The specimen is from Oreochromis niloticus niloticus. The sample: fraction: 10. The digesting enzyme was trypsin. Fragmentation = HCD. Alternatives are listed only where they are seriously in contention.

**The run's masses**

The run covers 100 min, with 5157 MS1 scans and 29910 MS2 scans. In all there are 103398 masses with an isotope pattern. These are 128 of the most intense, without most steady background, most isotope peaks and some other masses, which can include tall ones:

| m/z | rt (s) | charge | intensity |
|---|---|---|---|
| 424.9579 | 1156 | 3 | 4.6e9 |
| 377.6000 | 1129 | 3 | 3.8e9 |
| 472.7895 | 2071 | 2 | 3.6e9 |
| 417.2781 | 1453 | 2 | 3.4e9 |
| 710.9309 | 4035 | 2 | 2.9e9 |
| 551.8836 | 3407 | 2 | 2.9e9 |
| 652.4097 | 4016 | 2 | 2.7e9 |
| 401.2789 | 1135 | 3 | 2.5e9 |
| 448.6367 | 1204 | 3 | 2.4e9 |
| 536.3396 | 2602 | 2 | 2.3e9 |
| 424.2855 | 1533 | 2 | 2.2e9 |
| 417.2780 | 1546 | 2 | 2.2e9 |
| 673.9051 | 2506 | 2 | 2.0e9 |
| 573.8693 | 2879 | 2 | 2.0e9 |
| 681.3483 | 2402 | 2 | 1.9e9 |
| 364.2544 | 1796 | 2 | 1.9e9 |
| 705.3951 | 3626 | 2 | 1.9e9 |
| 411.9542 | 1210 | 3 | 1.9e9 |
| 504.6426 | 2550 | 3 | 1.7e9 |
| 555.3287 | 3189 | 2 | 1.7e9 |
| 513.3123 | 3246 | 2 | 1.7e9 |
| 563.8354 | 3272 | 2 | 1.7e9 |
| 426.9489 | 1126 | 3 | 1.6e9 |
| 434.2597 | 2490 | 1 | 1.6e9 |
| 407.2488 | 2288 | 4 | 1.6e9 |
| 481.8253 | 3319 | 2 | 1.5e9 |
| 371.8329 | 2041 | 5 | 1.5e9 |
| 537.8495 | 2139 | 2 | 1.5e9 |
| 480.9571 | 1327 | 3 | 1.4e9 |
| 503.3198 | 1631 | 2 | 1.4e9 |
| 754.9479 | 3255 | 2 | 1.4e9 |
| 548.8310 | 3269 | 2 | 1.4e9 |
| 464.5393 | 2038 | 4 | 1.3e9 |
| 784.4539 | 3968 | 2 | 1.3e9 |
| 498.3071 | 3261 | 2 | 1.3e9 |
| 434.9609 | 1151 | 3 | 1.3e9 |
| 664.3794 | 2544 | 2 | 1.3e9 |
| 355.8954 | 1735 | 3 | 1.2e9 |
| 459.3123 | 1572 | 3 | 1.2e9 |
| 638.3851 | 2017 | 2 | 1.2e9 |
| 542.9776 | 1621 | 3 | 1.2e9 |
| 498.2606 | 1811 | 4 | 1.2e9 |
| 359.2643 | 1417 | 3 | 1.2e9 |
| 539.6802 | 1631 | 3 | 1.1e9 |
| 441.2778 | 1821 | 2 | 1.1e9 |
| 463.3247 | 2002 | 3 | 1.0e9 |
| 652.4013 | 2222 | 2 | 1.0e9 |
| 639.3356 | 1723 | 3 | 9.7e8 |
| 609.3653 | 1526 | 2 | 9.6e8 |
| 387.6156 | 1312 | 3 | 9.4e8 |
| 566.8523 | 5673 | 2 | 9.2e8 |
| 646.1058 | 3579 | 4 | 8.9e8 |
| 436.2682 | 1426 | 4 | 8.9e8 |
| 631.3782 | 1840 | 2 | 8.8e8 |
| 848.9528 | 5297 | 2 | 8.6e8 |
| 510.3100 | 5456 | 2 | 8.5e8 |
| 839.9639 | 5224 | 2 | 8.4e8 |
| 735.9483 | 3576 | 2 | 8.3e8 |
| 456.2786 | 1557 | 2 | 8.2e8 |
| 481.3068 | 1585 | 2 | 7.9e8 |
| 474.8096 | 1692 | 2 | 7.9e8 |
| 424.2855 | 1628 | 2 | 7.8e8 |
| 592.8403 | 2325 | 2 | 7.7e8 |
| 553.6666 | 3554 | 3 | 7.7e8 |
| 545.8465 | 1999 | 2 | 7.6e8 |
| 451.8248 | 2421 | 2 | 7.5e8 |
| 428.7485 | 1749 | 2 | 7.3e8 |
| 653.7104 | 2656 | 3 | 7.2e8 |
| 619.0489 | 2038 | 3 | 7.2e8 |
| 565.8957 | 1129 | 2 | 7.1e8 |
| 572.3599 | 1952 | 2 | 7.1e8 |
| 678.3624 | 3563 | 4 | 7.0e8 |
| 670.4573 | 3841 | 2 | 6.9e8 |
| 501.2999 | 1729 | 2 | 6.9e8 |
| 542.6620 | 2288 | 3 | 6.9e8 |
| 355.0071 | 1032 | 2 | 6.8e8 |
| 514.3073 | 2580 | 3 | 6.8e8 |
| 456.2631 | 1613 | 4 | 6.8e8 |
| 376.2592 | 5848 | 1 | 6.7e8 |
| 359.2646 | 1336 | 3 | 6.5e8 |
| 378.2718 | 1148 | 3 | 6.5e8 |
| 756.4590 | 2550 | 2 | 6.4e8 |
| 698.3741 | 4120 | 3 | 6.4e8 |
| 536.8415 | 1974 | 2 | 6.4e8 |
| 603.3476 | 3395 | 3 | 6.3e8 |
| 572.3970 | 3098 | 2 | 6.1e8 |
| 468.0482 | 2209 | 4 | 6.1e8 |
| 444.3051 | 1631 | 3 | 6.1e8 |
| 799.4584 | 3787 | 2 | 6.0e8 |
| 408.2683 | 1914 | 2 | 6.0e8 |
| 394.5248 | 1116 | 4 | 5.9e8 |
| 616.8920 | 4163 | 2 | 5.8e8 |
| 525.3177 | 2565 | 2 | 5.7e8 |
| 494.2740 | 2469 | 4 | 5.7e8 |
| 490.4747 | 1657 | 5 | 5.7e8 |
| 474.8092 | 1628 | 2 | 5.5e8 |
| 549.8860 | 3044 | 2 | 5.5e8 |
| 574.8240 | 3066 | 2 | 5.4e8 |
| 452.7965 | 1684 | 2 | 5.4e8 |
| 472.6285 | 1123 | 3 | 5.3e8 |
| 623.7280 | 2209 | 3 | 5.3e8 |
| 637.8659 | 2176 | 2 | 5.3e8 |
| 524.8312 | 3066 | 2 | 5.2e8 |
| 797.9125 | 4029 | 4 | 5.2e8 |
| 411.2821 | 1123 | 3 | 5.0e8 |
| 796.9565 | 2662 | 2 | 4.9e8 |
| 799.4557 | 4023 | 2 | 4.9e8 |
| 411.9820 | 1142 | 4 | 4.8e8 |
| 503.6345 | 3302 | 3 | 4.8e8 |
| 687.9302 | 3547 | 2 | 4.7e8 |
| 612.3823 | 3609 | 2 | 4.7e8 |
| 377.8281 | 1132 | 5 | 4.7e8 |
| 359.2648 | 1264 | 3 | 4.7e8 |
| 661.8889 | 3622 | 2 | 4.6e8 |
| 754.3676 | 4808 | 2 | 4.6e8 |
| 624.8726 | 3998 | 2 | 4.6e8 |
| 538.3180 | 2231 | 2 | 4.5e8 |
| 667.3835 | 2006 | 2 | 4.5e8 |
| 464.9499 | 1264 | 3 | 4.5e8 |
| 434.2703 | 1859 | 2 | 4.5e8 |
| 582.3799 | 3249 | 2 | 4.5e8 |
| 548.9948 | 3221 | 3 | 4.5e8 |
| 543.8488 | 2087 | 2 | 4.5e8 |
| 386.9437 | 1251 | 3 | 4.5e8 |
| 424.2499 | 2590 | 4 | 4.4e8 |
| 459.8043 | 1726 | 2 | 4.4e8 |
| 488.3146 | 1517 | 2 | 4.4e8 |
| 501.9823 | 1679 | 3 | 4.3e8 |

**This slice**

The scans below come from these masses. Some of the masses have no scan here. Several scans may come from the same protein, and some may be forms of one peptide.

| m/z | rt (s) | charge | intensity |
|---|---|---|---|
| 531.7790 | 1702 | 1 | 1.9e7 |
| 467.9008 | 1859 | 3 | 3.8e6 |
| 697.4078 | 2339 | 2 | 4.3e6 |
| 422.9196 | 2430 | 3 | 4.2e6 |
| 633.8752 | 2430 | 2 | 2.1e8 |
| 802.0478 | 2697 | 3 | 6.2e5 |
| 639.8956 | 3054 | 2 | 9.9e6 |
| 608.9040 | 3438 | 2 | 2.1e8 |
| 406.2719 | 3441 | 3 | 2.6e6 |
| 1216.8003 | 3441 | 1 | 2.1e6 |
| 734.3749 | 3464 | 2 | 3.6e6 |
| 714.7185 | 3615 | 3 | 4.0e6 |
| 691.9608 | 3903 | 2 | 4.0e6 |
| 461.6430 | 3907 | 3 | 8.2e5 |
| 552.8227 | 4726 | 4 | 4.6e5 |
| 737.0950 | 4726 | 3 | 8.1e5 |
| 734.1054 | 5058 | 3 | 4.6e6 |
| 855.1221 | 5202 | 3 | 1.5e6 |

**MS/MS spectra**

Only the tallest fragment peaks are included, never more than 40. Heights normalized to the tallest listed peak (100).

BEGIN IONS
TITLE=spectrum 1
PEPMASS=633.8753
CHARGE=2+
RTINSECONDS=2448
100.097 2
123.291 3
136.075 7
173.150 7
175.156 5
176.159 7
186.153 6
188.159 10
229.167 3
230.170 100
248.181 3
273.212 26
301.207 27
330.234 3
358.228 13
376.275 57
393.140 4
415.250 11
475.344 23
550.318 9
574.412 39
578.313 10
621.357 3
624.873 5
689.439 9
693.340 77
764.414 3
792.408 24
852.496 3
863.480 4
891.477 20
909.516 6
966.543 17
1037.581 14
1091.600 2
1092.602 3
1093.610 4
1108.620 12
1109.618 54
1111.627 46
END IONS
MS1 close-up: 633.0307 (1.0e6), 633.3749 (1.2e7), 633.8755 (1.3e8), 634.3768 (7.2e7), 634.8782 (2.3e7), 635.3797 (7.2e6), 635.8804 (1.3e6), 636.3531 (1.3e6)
Matched peaks: {"y1+": 376.275, "y2+": 475.344, "y3+": 574.412, "y4+": 689.439, "y5+": 852.496, "y6+": 909.516, "y7+": 966.543, "b1+": 301.207, "b2+": 358.228, "b3+": 415.250, "b4+": 578.313, "b5+": 693.340, "b6+": 792.408, "b7+": 891.477, "a1+": 273.212, "a2+": 330.234, "a4+": 550.318, "a6+": 764.414, "a7+": 863.480, "prec-H2O++": 624.873, "int(GGYD)": 393.140, "imm(Y)": 136.075, "whole tag": 230.170}
Peptide matches: {"(+229.16)-AGGYDVVK(+229.16)": "firm"}
Source protein: Si:ch211-103n10.5 (A0A669DER9)

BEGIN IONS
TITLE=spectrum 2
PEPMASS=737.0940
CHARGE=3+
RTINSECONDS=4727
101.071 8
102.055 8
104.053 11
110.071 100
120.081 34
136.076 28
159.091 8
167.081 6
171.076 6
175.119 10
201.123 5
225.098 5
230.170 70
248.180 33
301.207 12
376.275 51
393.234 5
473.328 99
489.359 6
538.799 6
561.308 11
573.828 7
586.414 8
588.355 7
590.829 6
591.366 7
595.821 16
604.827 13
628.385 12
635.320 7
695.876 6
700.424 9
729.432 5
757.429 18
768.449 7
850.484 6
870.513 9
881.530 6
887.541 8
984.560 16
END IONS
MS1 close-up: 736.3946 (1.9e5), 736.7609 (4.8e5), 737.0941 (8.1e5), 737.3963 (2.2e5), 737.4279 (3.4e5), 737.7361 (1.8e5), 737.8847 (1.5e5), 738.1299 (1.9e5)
Matched peaks: {"y1+": 376.275, "y2+": 473.328, "y3+": 588.355, "y6+": 887.541, "b1+": 301.207, "b4+": 628.385, "b5+": 757.429, "b6+": 870.513, "b7+": 984.560, "b8++": 561.308, "b9++": 604.827, "b9-H2O++": 595.821, "b11-H2O++": 695.876, "a5+": 729.432, "int(SI)": 201.123, "int(HS)": 225.098, "imm(E)": 102.055, "imm(H)": 110.071, "whole tag": 230.170}
Peptide matches: {"(+229.16)-AIVDELNHSISLVDPK(+229.16) picked at isotope +1": "firm"}
Source protein: Canopy FGF signaling regulator 1 (cnpy1, A0A669DCT5)

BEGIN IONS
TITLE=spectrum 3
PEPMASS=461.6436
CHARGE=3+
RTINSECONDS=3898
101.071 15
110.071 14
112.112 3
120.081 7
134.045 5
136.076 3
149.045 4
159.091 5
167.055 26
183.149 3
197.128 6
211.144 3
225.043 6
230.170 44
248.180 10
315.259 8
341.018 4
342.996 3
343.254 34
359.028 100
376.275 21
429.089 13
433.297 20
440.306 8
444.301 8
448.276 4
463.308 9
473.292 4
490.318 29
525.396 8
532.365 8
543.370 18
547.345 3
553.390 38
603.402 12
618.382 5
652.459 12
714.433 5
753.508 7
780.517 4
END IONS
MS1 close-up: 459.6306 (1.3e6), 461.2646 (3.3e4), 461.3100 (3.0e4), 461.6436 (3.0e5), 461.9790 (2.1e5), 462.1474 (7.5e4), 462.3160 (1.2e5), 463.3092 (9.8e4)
Matched peaks: {"y1+": 376.275, "y2+": 490.318, "y3+": 603.402, "b1+": 343.254, "b2+": 440.306, "b3+": 553.390, "b4+": 652.459, "b5+": 780.517, "y2-NH3+": 473.292, "y4-NH3+": 714.433, "a1+": 315.259, "a3+": 525.396, "imm(Q)": 101.071, "whole tag": 230.170}
Peptide matches: {"(+229.16)-LPLVQINK(+229.16)": "firm"}
Source protein: Alcohol dehydrogenase 6 (LOC100706008, A0A669EGP6)

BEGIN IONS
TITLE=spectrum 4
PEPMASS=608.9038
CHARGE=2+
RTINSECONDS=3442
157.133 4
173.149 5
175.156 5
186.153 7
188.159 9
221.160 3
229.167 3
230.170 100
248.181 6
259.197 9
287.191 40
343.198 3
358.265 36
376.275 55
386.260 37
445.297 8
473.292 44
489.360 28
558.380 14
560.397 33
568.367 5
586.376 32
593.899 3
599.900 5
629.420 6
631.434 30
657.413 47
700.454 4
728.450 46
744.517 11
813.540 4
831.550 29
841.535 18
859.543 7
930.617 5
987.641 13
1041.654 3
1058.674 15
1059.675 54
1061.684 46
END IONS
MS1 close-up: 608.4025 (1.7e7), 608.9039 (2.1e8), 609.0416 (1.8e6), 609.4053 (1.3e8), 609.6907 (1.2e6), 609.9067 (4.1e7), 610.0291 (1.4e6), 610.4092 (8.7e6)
Matched peaks: {"y1+": 376.275, "y2+": 489.360, "y3+": 560.397, "y4+": 631.434, "y5+": 744.517, "y6+": 831.550, "y7+": 930.617, "b1+": 287.191, "b2+": 386.260, "b3+": 473.292, "b4+": 586.376, "b5+": 657.413, "b6+": 728.450, "b7+": 841.535, "y6-H2O+": 813.540, "b4-H2O+": 568.367, "a1+": 259.197, "a2+": 358.265, "a3+": 445.297, "a4+": 558.380, "a5+": 629.420, "a6+": 700.454, "prec-H2O++": 599.900, "int(SLAA)": 343.198, "whole tag": 230.170}
Peptide matches: {"(+229.16)-GVSLAALK(+229.16)": "firm"}
Source protein: Si:ch211-103n10.5 (A0A669DER9)

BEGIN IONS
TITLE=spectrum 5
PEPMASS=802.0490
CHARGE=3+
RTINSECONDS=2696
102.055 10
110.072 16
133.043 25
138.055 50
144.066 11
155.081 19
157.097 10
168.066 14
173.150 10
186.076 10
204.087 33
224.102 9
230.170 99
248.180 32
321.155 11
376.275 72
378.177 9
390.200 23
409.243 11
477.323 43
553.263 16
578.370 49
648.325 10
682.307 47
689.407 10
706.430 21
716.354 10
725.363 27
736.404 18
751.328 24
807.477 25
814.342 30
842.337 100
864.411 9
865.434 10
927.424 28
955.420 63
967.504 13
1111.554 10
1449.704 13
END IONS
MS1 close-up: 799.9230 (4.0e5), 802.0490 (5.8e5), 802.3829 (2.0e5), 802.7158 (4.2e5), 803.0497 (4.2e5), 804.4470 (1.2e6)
Matched peaks: {"y1+": 376.275, "y2+": 477.323, "y3+": 578.370, "y4+": 706.430, "y5+": 807.477, "y6+": 967.504, "y8+": 1111.554, "y10++": 648.325, "y12++": 725.363, "b1+": 390.200, "b2+": 553.263, "b3+": 682.307, "b4+": 842.337, "b5+": 955.420, "y4-NH3+": 689.407, "y12-H2O++": 716.354, "a4+": 814.342, "a5+": 927.424, "int(PG)": 155.081, "imm(E)": 102.055, "imm(C(cam))": 133.043, "whole tag": 230.170}
Peptide matches: {"(+229.16)-C(+57.02)YEC(+57.02)IPGPSGSC(+57.02)TQTTK(+229.16)": "firm"}
Source protein: Urokinase plasminogen activator surface receptor-like (LOC102083292, A0A669F095)

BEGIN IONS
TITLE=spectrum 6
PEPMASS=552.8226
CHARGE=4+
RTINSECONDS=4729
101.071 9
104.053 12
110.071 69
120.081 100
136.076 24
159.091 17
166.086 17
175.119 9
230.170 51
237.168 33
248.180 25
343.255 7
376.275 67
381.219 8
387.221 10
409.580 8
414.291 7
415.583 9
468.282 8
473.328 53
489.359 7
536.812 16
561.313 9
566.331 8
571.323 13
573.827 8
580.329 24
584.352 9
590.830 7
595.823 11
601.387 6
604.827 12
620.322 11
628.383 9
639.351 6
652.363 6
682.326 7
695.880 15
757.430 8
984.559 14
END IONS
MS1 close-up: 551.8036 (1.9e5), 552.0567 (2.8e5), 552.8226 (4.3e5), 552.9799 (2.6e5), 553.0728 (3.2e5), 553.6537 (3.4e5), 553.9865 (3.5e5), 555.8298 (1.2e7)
Matched peaks: {"y1+": 376.275, "y2+": 473.328, "y2++": 237.168, "b2+": 414.291, "b4+": 628.383, "b5+": 757.430, "b7+": 984.559, "b8++": 561.313, "b9++": 604.827, "y3-NH3+": 571.323, "b9-H2O++": 595.823, "b10-H2O++": 652.363, "b11-H2O++": 695.880, "imm(H)": 110.071, "whole tag": 230.170}
Peptide matches: {"(+229.16)-AIVDELNHSISLVDPK(+229.16)": "good"}
Source protein: Canopy FGF signaling regulator 1 (cnpy1, A0A669DCT5)

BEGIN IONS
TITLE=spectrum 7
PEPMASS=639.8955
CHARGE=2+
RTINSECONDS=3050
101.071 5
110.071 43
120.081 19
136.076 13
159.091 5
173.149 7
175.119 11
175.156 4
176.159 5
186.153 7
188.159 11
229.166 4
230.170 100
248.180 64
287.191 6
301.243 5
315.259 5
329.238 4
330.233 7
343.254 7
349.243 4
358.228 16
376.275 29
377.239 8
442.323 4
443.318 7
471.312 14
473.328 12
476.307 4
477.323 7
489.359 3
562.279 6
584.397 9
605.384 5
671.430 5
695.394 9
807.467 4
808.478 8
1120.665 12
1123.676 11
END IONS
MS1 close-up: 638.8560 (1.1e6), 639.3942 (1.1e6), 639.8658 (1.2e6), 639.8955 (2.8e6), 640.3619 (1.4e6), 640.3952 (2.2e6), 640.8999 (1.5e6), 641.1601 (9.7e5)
Matched peaks: {"y1+": 376.275, "y2+": 477.323, "y4+": 695.394, "y5+": 808.478, "b1+": 287.191, "b2+": 358.228, "b3+": 471.312, "b4+": 584.397, "b5+": 671.430, "a2+": 330.233, "a3+": 443.318, "whole tag": 230.170}
Peptide matches: {"(+229.16)-GAIISMTK(+229.16)": "firm"}
Source protein: Hydroxysteroid (17-beta) dehydrogenase 14 (hsd17b14, I3JTP7)

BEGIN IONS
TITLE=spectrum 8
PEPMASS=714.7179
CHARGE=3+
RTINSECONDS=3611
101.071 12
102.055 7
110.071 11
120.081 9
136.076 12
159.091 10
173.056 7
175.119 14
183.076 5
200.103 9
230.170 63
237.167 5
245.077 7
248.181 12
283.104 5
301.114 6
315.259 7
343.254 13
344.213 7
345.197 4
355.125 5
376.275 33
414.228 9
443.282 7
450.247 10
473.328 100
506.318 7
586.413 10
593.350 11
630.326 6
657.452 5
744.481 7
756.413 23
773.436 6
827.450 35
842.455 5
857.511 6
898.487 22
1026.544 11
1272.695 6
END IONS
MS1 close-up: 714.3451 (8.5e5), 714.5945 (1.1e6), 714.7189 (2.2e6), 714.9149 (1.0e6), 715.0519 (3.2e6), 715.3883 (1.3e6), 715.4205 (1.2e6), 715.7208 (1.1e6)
Matched peaks: {"y1+": 376.275, "y2+": 473.328, "y2++": 237.167, "y3+": 586.413, "y4+": 657.452, "y5+": 744.481, "b1+": 343.254, "b2+": 506.318, "b3+": 593.350, "b4+": 756.413, "b5+": 827.450, "b6+": 898.487, "b7+": 1026.544, "a1+": 315.259, "int(GD)": 173.056, "int(AQ)": 200.103, "int(DE)": 245.077, "int(QGD)": 301.114, "imm(Q)": 101.071, "imm(E)": 102.055, "imm(Y)": 136.076, "whole tag": 230.170}
Peptide matches: {"(+229.16)-LYSYAAQGDEASALPK(+229.16)": "firm"}
Source protein: Progesterone receptor membrane component 2 (PGRMC2, A0A669D4C2)

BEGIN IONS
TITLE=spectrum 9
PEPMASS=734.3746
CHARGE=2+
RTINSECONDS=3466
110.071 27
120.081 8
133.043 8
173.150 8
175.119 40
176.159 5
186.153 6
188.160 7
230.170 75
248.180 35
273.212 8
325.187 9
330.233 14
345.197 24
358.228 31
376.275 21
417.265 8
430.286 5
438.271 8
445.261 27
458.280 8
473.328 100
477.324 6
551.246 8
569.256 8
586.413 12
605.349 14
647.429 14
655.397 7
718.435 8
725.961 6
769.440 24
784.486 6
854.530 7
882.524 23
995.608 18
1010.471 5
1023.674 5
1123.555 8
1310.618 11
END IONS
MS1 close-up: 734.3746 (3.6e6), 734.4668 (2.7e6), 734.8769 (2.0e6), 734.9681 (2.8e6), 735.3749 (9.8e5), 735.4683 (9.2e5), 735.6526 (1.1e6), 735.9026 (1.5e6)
Matched peaks: {"y1+": 175.119, "y8+": 1010.471, "y9+": 1123.555, "b1+": 345.197, "b2+": 458.280, "b3+": 605.349, "b4+": 718.435, "a2+": 430.286, "imm(F)": 120.081, "imm(C(cam))": 133.043, "whole tag": 230.170}
Peptide matches: {"(+229.16)-DLFLTC(+57.02)AQDR": "firm"}
Source protein: EMAP like 4 (eml4, A0A669EZ19)
Probable co-eluting peptide: (+229.16)-QSPINIIPK(+229.16), 2+, precursor 734.47. Ions: y1+ 376.275, b2+ 445.261, y2+ 473.328, y3+ 586.413, b4+ 655.397, b5+ 769.440, b6+ 882.524, b7+ 995.608, y7+ 1023.674

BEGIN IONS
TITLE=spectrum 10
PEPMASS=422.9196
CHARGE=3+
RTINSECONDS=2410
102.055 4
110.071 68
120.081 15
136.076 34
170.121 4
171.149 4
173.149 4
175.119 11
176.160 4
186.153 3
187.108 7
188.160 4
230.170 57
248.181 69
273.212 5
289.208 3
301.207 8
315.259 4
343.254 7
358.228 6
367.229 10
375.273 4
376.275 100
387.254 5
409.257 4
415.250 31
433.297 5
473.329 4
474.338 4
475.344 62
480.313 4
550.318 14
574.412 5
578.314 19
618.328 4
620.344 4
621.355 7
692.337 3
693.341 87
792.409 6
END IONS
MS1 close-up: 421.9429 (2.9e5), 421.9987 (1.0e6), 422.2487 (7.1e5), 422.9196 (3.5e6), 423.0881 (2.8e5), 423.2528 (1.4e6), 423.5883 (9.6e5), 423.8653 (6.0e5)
The same neutral mass as scan 1, at another charge. Recurring here: that scan's b2+, b3+, b4+, b5+, b6+, y1+, y2+ and y3+.
Matched peaks: {"y1+": 376.275, "y2+": 475.344, "y3+": 574.412, "b1+": 301.207, "b2+": 358.228, "b3+": 415.250, "b4+": 578.314, "b5+": 693.341, "b6+": 792.409, "a1+": 273.212, "a3+": 387.254, "a4+": 550.318, "imm(Y)": 136.076, "whole tag": 230.170}
Peptide matches: {"(+229.16)-AGGYDVVK(+229.16)": "firm"}
Source protein: Si:ch211-103n10.5 (A0A669DER9)

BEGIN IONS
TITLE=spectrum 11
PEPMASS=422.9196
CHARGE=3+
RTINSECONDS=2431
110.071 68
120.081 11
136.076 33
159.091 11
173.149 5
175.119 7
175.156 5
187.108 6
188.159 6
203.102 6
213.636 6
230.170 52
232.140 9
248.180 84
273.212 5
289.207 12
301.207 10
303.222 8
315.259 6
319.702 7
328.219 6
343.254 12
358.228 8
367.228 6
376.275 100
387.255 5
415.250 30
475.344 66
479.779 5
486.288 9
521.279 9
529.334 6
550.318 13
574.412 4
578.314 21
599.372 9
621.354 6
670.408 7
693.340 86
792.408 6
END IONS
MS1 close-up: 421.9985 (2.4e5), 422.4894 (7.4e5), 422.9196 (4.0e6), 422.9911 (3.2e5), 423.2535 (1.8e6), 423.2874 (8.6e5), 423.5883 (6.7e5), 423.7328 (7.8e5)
Same precursor as scan 10 and at about the same time. Recurring here: scan 10's b2+, b3+, b4+, b5+, b6+, y1+, y2+ and y3+.
Matched peaks: {"y1+": 376.275, "y2+": 475.344, "y3+": 574.412, "b1+": 301.207, "b2+": 358.228, "b3+": 415.250, "b4+": 578.314, "b5+": 693.340, "b6+": 792.408, "a1+": 273.212, "a3+": 387.255, "a4+": 550.318, "imm(Y)": 136.076, "whole tag": 230.170}
Peptide matches: {"(+229.16)-AGGYDVVK(+229.16)": "firm"}
Source protein: Si:ch211-103n10.5 (A0A669DER9)

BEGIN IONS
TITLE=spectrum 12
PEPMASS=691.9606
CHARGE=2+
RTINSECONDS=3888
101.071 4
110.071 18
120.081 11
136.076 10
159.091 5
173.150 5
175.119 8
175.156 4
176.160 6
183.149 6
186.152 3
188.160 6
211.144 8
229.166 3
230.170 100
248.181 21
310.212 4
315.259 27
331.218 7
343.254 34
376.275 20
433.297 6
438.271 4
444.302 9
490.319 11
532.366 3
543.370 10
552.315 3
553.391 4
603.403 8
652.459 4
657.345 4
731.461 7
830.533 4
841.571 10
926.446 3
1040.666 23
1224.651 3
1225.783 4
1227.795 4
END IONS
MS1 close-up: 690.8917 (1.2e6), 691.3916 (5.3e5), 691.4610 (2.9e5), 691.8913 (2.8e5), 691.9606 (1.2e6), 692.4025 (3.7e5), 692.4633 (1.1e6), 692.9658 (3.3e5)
Same neutral mass as scan 3, in a different charge state and at about the same time. Shared peaks include scan 3's b1+, b3+, b4+, y1+, y2+ and y3+.
Matched peaks: {"y1+": 376.275, "y2+": 490.319, "y3+": 603.403, "y4+": 731.461, "y5+": 830.533, "y7+": 1040.666, "b1+": 343.254, "b3+": 553.391, "b4+": 652.459, "a1+": 315.259, "int(PLV)": 310.212, "int(PLVQ)": 438.271, "imm(Q)": 101.071, "whole tag": 230.170}
Peptide matches: {"(+229.16)-LPLVQINK(+229.16)": "firm"}
Source protein: Alcohol dehydrogenase 6 (LOC100706008, A0A669EGP6)

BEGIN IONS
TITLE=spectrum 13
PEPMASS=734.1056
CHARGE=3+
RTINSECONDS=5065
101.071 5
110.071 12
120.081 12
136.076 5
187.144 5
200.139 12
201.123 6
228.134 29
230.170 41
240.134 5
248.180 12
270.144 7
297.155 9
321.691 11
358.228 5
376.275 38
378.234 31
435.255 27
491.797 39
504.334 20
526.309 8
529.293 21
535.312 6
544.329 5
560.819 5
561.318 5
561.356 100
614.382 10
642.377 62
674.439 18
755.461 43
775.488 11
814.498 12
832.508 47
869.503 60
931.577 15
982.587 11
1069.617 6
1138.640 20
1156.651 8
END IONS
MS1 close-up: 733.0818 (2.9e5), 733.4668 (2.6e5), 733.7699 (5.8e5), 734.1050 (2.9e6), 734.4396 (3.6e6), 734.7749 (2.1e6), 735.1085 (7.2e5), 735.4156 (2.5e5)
Matched peaks: {"y1+": 376.275, "y2+": 504.334, "y3+": 561.356, "y4+": 674.439, "y5+": 775.488, "y6+": 832.508, "y7+": 931.577, "b1+": 358.228, "b3+": 529.293, "b4+": 642.377, "b5+": 755.461, "b6+": 869.503, "b7+": 982.587, "b8+": 1069.617, "b9+": 1156.651, "y3-NH3+": 544.329, "y6-H2O+": 814.498, "b9-H2O+": 1138.640, "a4+": 614.382, "int(NI-CO)": 200.139, "int(IS)": 201.123, "int(NI)": 228.134, "imm(Q)": 101.071, "whole tag": 230.170}
Peptide matches: {"(+229.16)-QGNIINISSLVGTIGQK(+229.16)": "firm"}
Source protein: Hydroxysteroid (17-beta) dehydrogenase 14 (hsd17b14, I3JTP7)

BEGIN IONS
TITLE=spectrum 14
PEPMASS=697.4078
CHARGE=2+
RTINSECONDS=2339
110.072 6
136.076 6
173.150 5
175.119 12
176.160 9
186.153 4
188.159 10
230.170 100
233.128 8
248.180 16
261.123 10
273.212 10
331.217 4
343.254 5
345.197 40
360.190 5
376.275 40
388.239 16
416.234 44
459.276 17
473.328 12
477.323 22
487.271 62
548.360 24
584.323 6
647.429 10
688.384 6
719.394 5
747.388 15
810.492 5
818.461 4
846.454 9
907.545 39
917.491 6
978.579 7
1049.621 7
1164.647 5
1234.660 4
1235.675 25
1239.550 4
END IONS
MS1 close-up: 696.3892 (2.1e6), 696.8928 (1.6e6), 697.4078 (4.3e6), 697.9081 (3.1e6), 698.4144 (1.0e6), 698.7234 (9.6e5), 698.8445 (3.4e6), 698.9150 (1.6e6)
Matched peaks: {"y1+": 376.275, "y2+": 477.323, "y3+": 548.360, "y4+": 647.429, "y5+": 810.492, "y6+": 907.545, "y7+": 978.579, "y8+": 1049.621, "b1+": 345.197, "b2+": 416.234, "b3+": 487.271, "b4+": 584.323, "b5+": 747.388, "b6+": 846.454, "b7+": 917.491, "a2+": 388.239, "a3+": 459.276, "a5+": 719.394, "a6+": 818.461, "int(PY-CO)": 233.128, "int(PY)": 261.123, "int(PYV)": 360.190, "imm(Y)": 136.076, "whole tag": 230.170}
Peptide matches: {"(+229.16)-DAAPYVATK(+229.16)": "firm"}
Source protein: Hydroxysteroid (17-beta) dehydrogenase 14 (hsd17b14, I3JTP7)

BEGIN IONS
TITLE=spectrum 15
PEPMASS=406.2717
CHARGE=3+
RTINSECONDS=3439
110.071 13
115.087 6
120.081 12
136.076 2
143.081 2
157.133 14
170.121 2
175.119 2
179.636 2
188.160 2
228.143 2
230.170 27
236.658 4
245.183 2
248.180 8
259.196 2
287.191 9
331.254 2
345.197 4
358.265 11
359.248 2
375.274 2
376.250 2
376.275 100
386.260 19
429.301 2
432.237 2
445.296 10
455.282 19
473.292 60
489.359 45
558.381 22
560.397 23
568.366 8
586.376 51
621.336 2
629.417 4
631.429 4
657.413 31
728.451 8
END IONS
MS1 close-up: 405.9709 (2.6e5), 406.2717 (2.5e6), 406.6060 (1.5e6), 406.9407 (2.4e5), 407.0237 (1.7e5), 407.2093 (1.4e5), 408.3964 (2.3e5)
The same neutral mass as scan 4, in a different charge state and at about the same time. Shared peaks include that scan's b3+, b4+, b5+, b6+, y1+, y2+, y3+ and y4+.
Matched peaks: {"y1+": 376.275, "y2+": 489.359, "y2++": 245.183, "y3+": 560.397, "y4+": 631.429, "b1+": 287.191, "b2+": 386.260, "b3+": 473.292, "b4+": 586.376, "b5+": 657.413, "b6+": 728.451, "y1-NH3+": 359.248, "b3-H2O+": 455.282, "b4-H2O+": 568.366, "a1+": 259.196, "a2+": 358.265, "a3+": 445.296, "a4+": 558.381, "a5+": 629.417, "int(AA-CO)": 115.087, "int(AA)": 143.081, "whole tag": 230.170}
Peptide matches: {"(+229.16)-GVSLAALK(+229.16)": "firm"}
Source protein: Si:ch211-103n10.5 (A0A669DER9)

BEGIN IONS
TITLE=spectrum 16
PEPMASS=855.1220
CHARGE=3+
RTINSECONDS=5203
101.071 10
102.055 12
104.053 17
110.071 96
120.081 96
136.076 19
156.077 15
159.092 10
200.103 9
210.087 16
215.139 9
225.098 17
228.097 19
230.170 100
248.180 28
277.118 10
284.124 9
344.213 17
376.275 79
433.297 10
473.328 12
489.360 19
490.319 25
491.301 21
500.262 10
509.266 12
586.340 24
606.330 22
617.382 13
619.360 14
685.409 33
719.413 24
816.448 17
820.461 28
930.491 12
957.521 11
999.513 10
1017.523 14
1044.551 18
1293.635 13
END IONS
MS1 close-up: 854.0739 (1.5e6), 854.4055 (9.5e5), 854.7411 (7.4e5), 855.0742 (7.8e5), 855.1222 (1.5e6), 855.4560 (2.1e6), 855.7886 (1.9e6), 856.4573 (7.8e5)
Matched peaks: {"y1+": 376.275, "y2+": 491.301, "y3+": 606.330, "y4+": 719.413, "y5+": 820.461, "y6+": 957.521, "y7+": 1044.551, "b1+": 344.213, "b3+": 586.340, "b4+": 685.409, "b5+": 816.448, "b6+": 930.491, "b7+": 1017.523, "b9+": 1293.635, "b7-H2O+": 999.513, "int(TI)": 215.139, "int(SH)": 225.098, "int(FE)": 277.118, "imm(E)": 102.055, "imm(M)": 104.053, "imm(H)": 110.071, "imm(F)": 120.081, "whole tag": 230.170}
Peptide matches: {"(+229.16)-NIEVMNSFELLSHTIDDK(+229.16)": "firm"}
Source protein: COP9 signalosome complex subunit 6 (COPS6, I3J269)

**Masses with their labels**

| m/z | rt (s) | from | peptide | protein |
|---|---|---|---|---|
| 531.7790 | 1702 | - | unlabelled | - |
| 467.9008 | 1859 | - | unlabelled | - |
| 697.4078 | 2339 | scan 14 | (+229.16)-DAAPYVATK(+229.16) | hsd17b14 |
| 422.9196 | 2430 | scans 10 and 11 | (+229.16)-AGGYDVVK(+229.16) | Si:ch211-103n10.5 (A0A669DER9) |
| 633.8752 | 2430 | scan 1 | (+229.16)-AGGYDVVK(+229.16) | Si:ch211-103n10.5 (A0A669DER9) |
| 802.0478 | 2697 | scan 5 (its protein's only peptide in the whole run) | (+229.16)-C(+57.02)YEC(+57.02)IPGPSGSC(+57.02)TQTTK(+229.16) | Urokinase plasminogen activator surface receptor-like (A0A669F095) (rests on one peptide) |
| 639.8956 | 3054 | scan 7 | (+229.16)-GAIISMTK(+229.16) | hsd17b14 |
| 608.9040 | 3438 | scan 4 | (+229.16)-GVSLAALK(+229.16) | Si:ch211-103n10.5 (A0A669DER9) |
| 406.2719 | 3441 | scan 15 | (+229.16)-GVSLAALK(+229.16) | Si:ch211-103n10.5 (A0A669DER9) |
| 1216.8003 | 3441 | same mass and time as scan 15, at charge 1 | (+229.16)-GVSLAALK(+229.16) | Si:ch211-103n10.5 (A0A669DER9) |
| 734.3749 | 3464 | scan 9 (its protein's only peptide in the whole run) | (+229.16)-DLFLTC(+57.02)AQDR | eml4 (rests on one peptide) |
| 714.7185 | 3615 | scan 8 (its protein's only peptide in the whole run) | (+229.16)-LYSYAAQGDEASALPK(+229.16) | PGRMC2 (rests on one peptide) |
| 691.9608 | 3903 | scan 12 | (+229.16)-LPLVQINK(+229.16) | Alcohol dehydrogenase 6 (A0A669EGP6) |
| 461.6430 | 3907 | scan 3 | (+229.16)-LPLVQINK(+229.16) | Alcohol dehydrogenase 6 (A0A669EGP6) |
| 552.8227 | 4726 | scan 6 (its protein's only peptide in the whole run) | (+229.16)-AIVDELNHSISLVDPK(+229.16) | cnpy1 (rests on one peptide) |
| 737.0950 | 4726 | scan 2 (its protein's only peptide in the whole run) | (+229.16)-AIVDELNHSISLVDPK(+229.16) picked at isotope +1 | cnpy1 (rests on one peptide) |
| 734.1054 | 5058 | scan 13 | (+229.16)-QGNIINISSLVGTIGQK(+229.16) | hsd17b14 |
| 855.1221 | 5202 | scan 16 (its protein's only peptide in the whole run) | (+229.16)-NIEVMNSFELLSHTIDDK(+229.16) | COPS6 (rests on one peptide) |

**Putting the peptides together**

- Scans 1, 4, 10, 11 and 15: 2 peptides of Si:ch211-103n10.5 (A0A669DER9). These scans cover residues 48-55 and 60-67 of its 106 residues.
- Scans 7, 13 and 14: 3 peptides of Hydroxysteroid (17-beta) dehydrogenase 14 (hsd17b14, I3JTP7). These scans cover residues 136-169 of its 267 residues.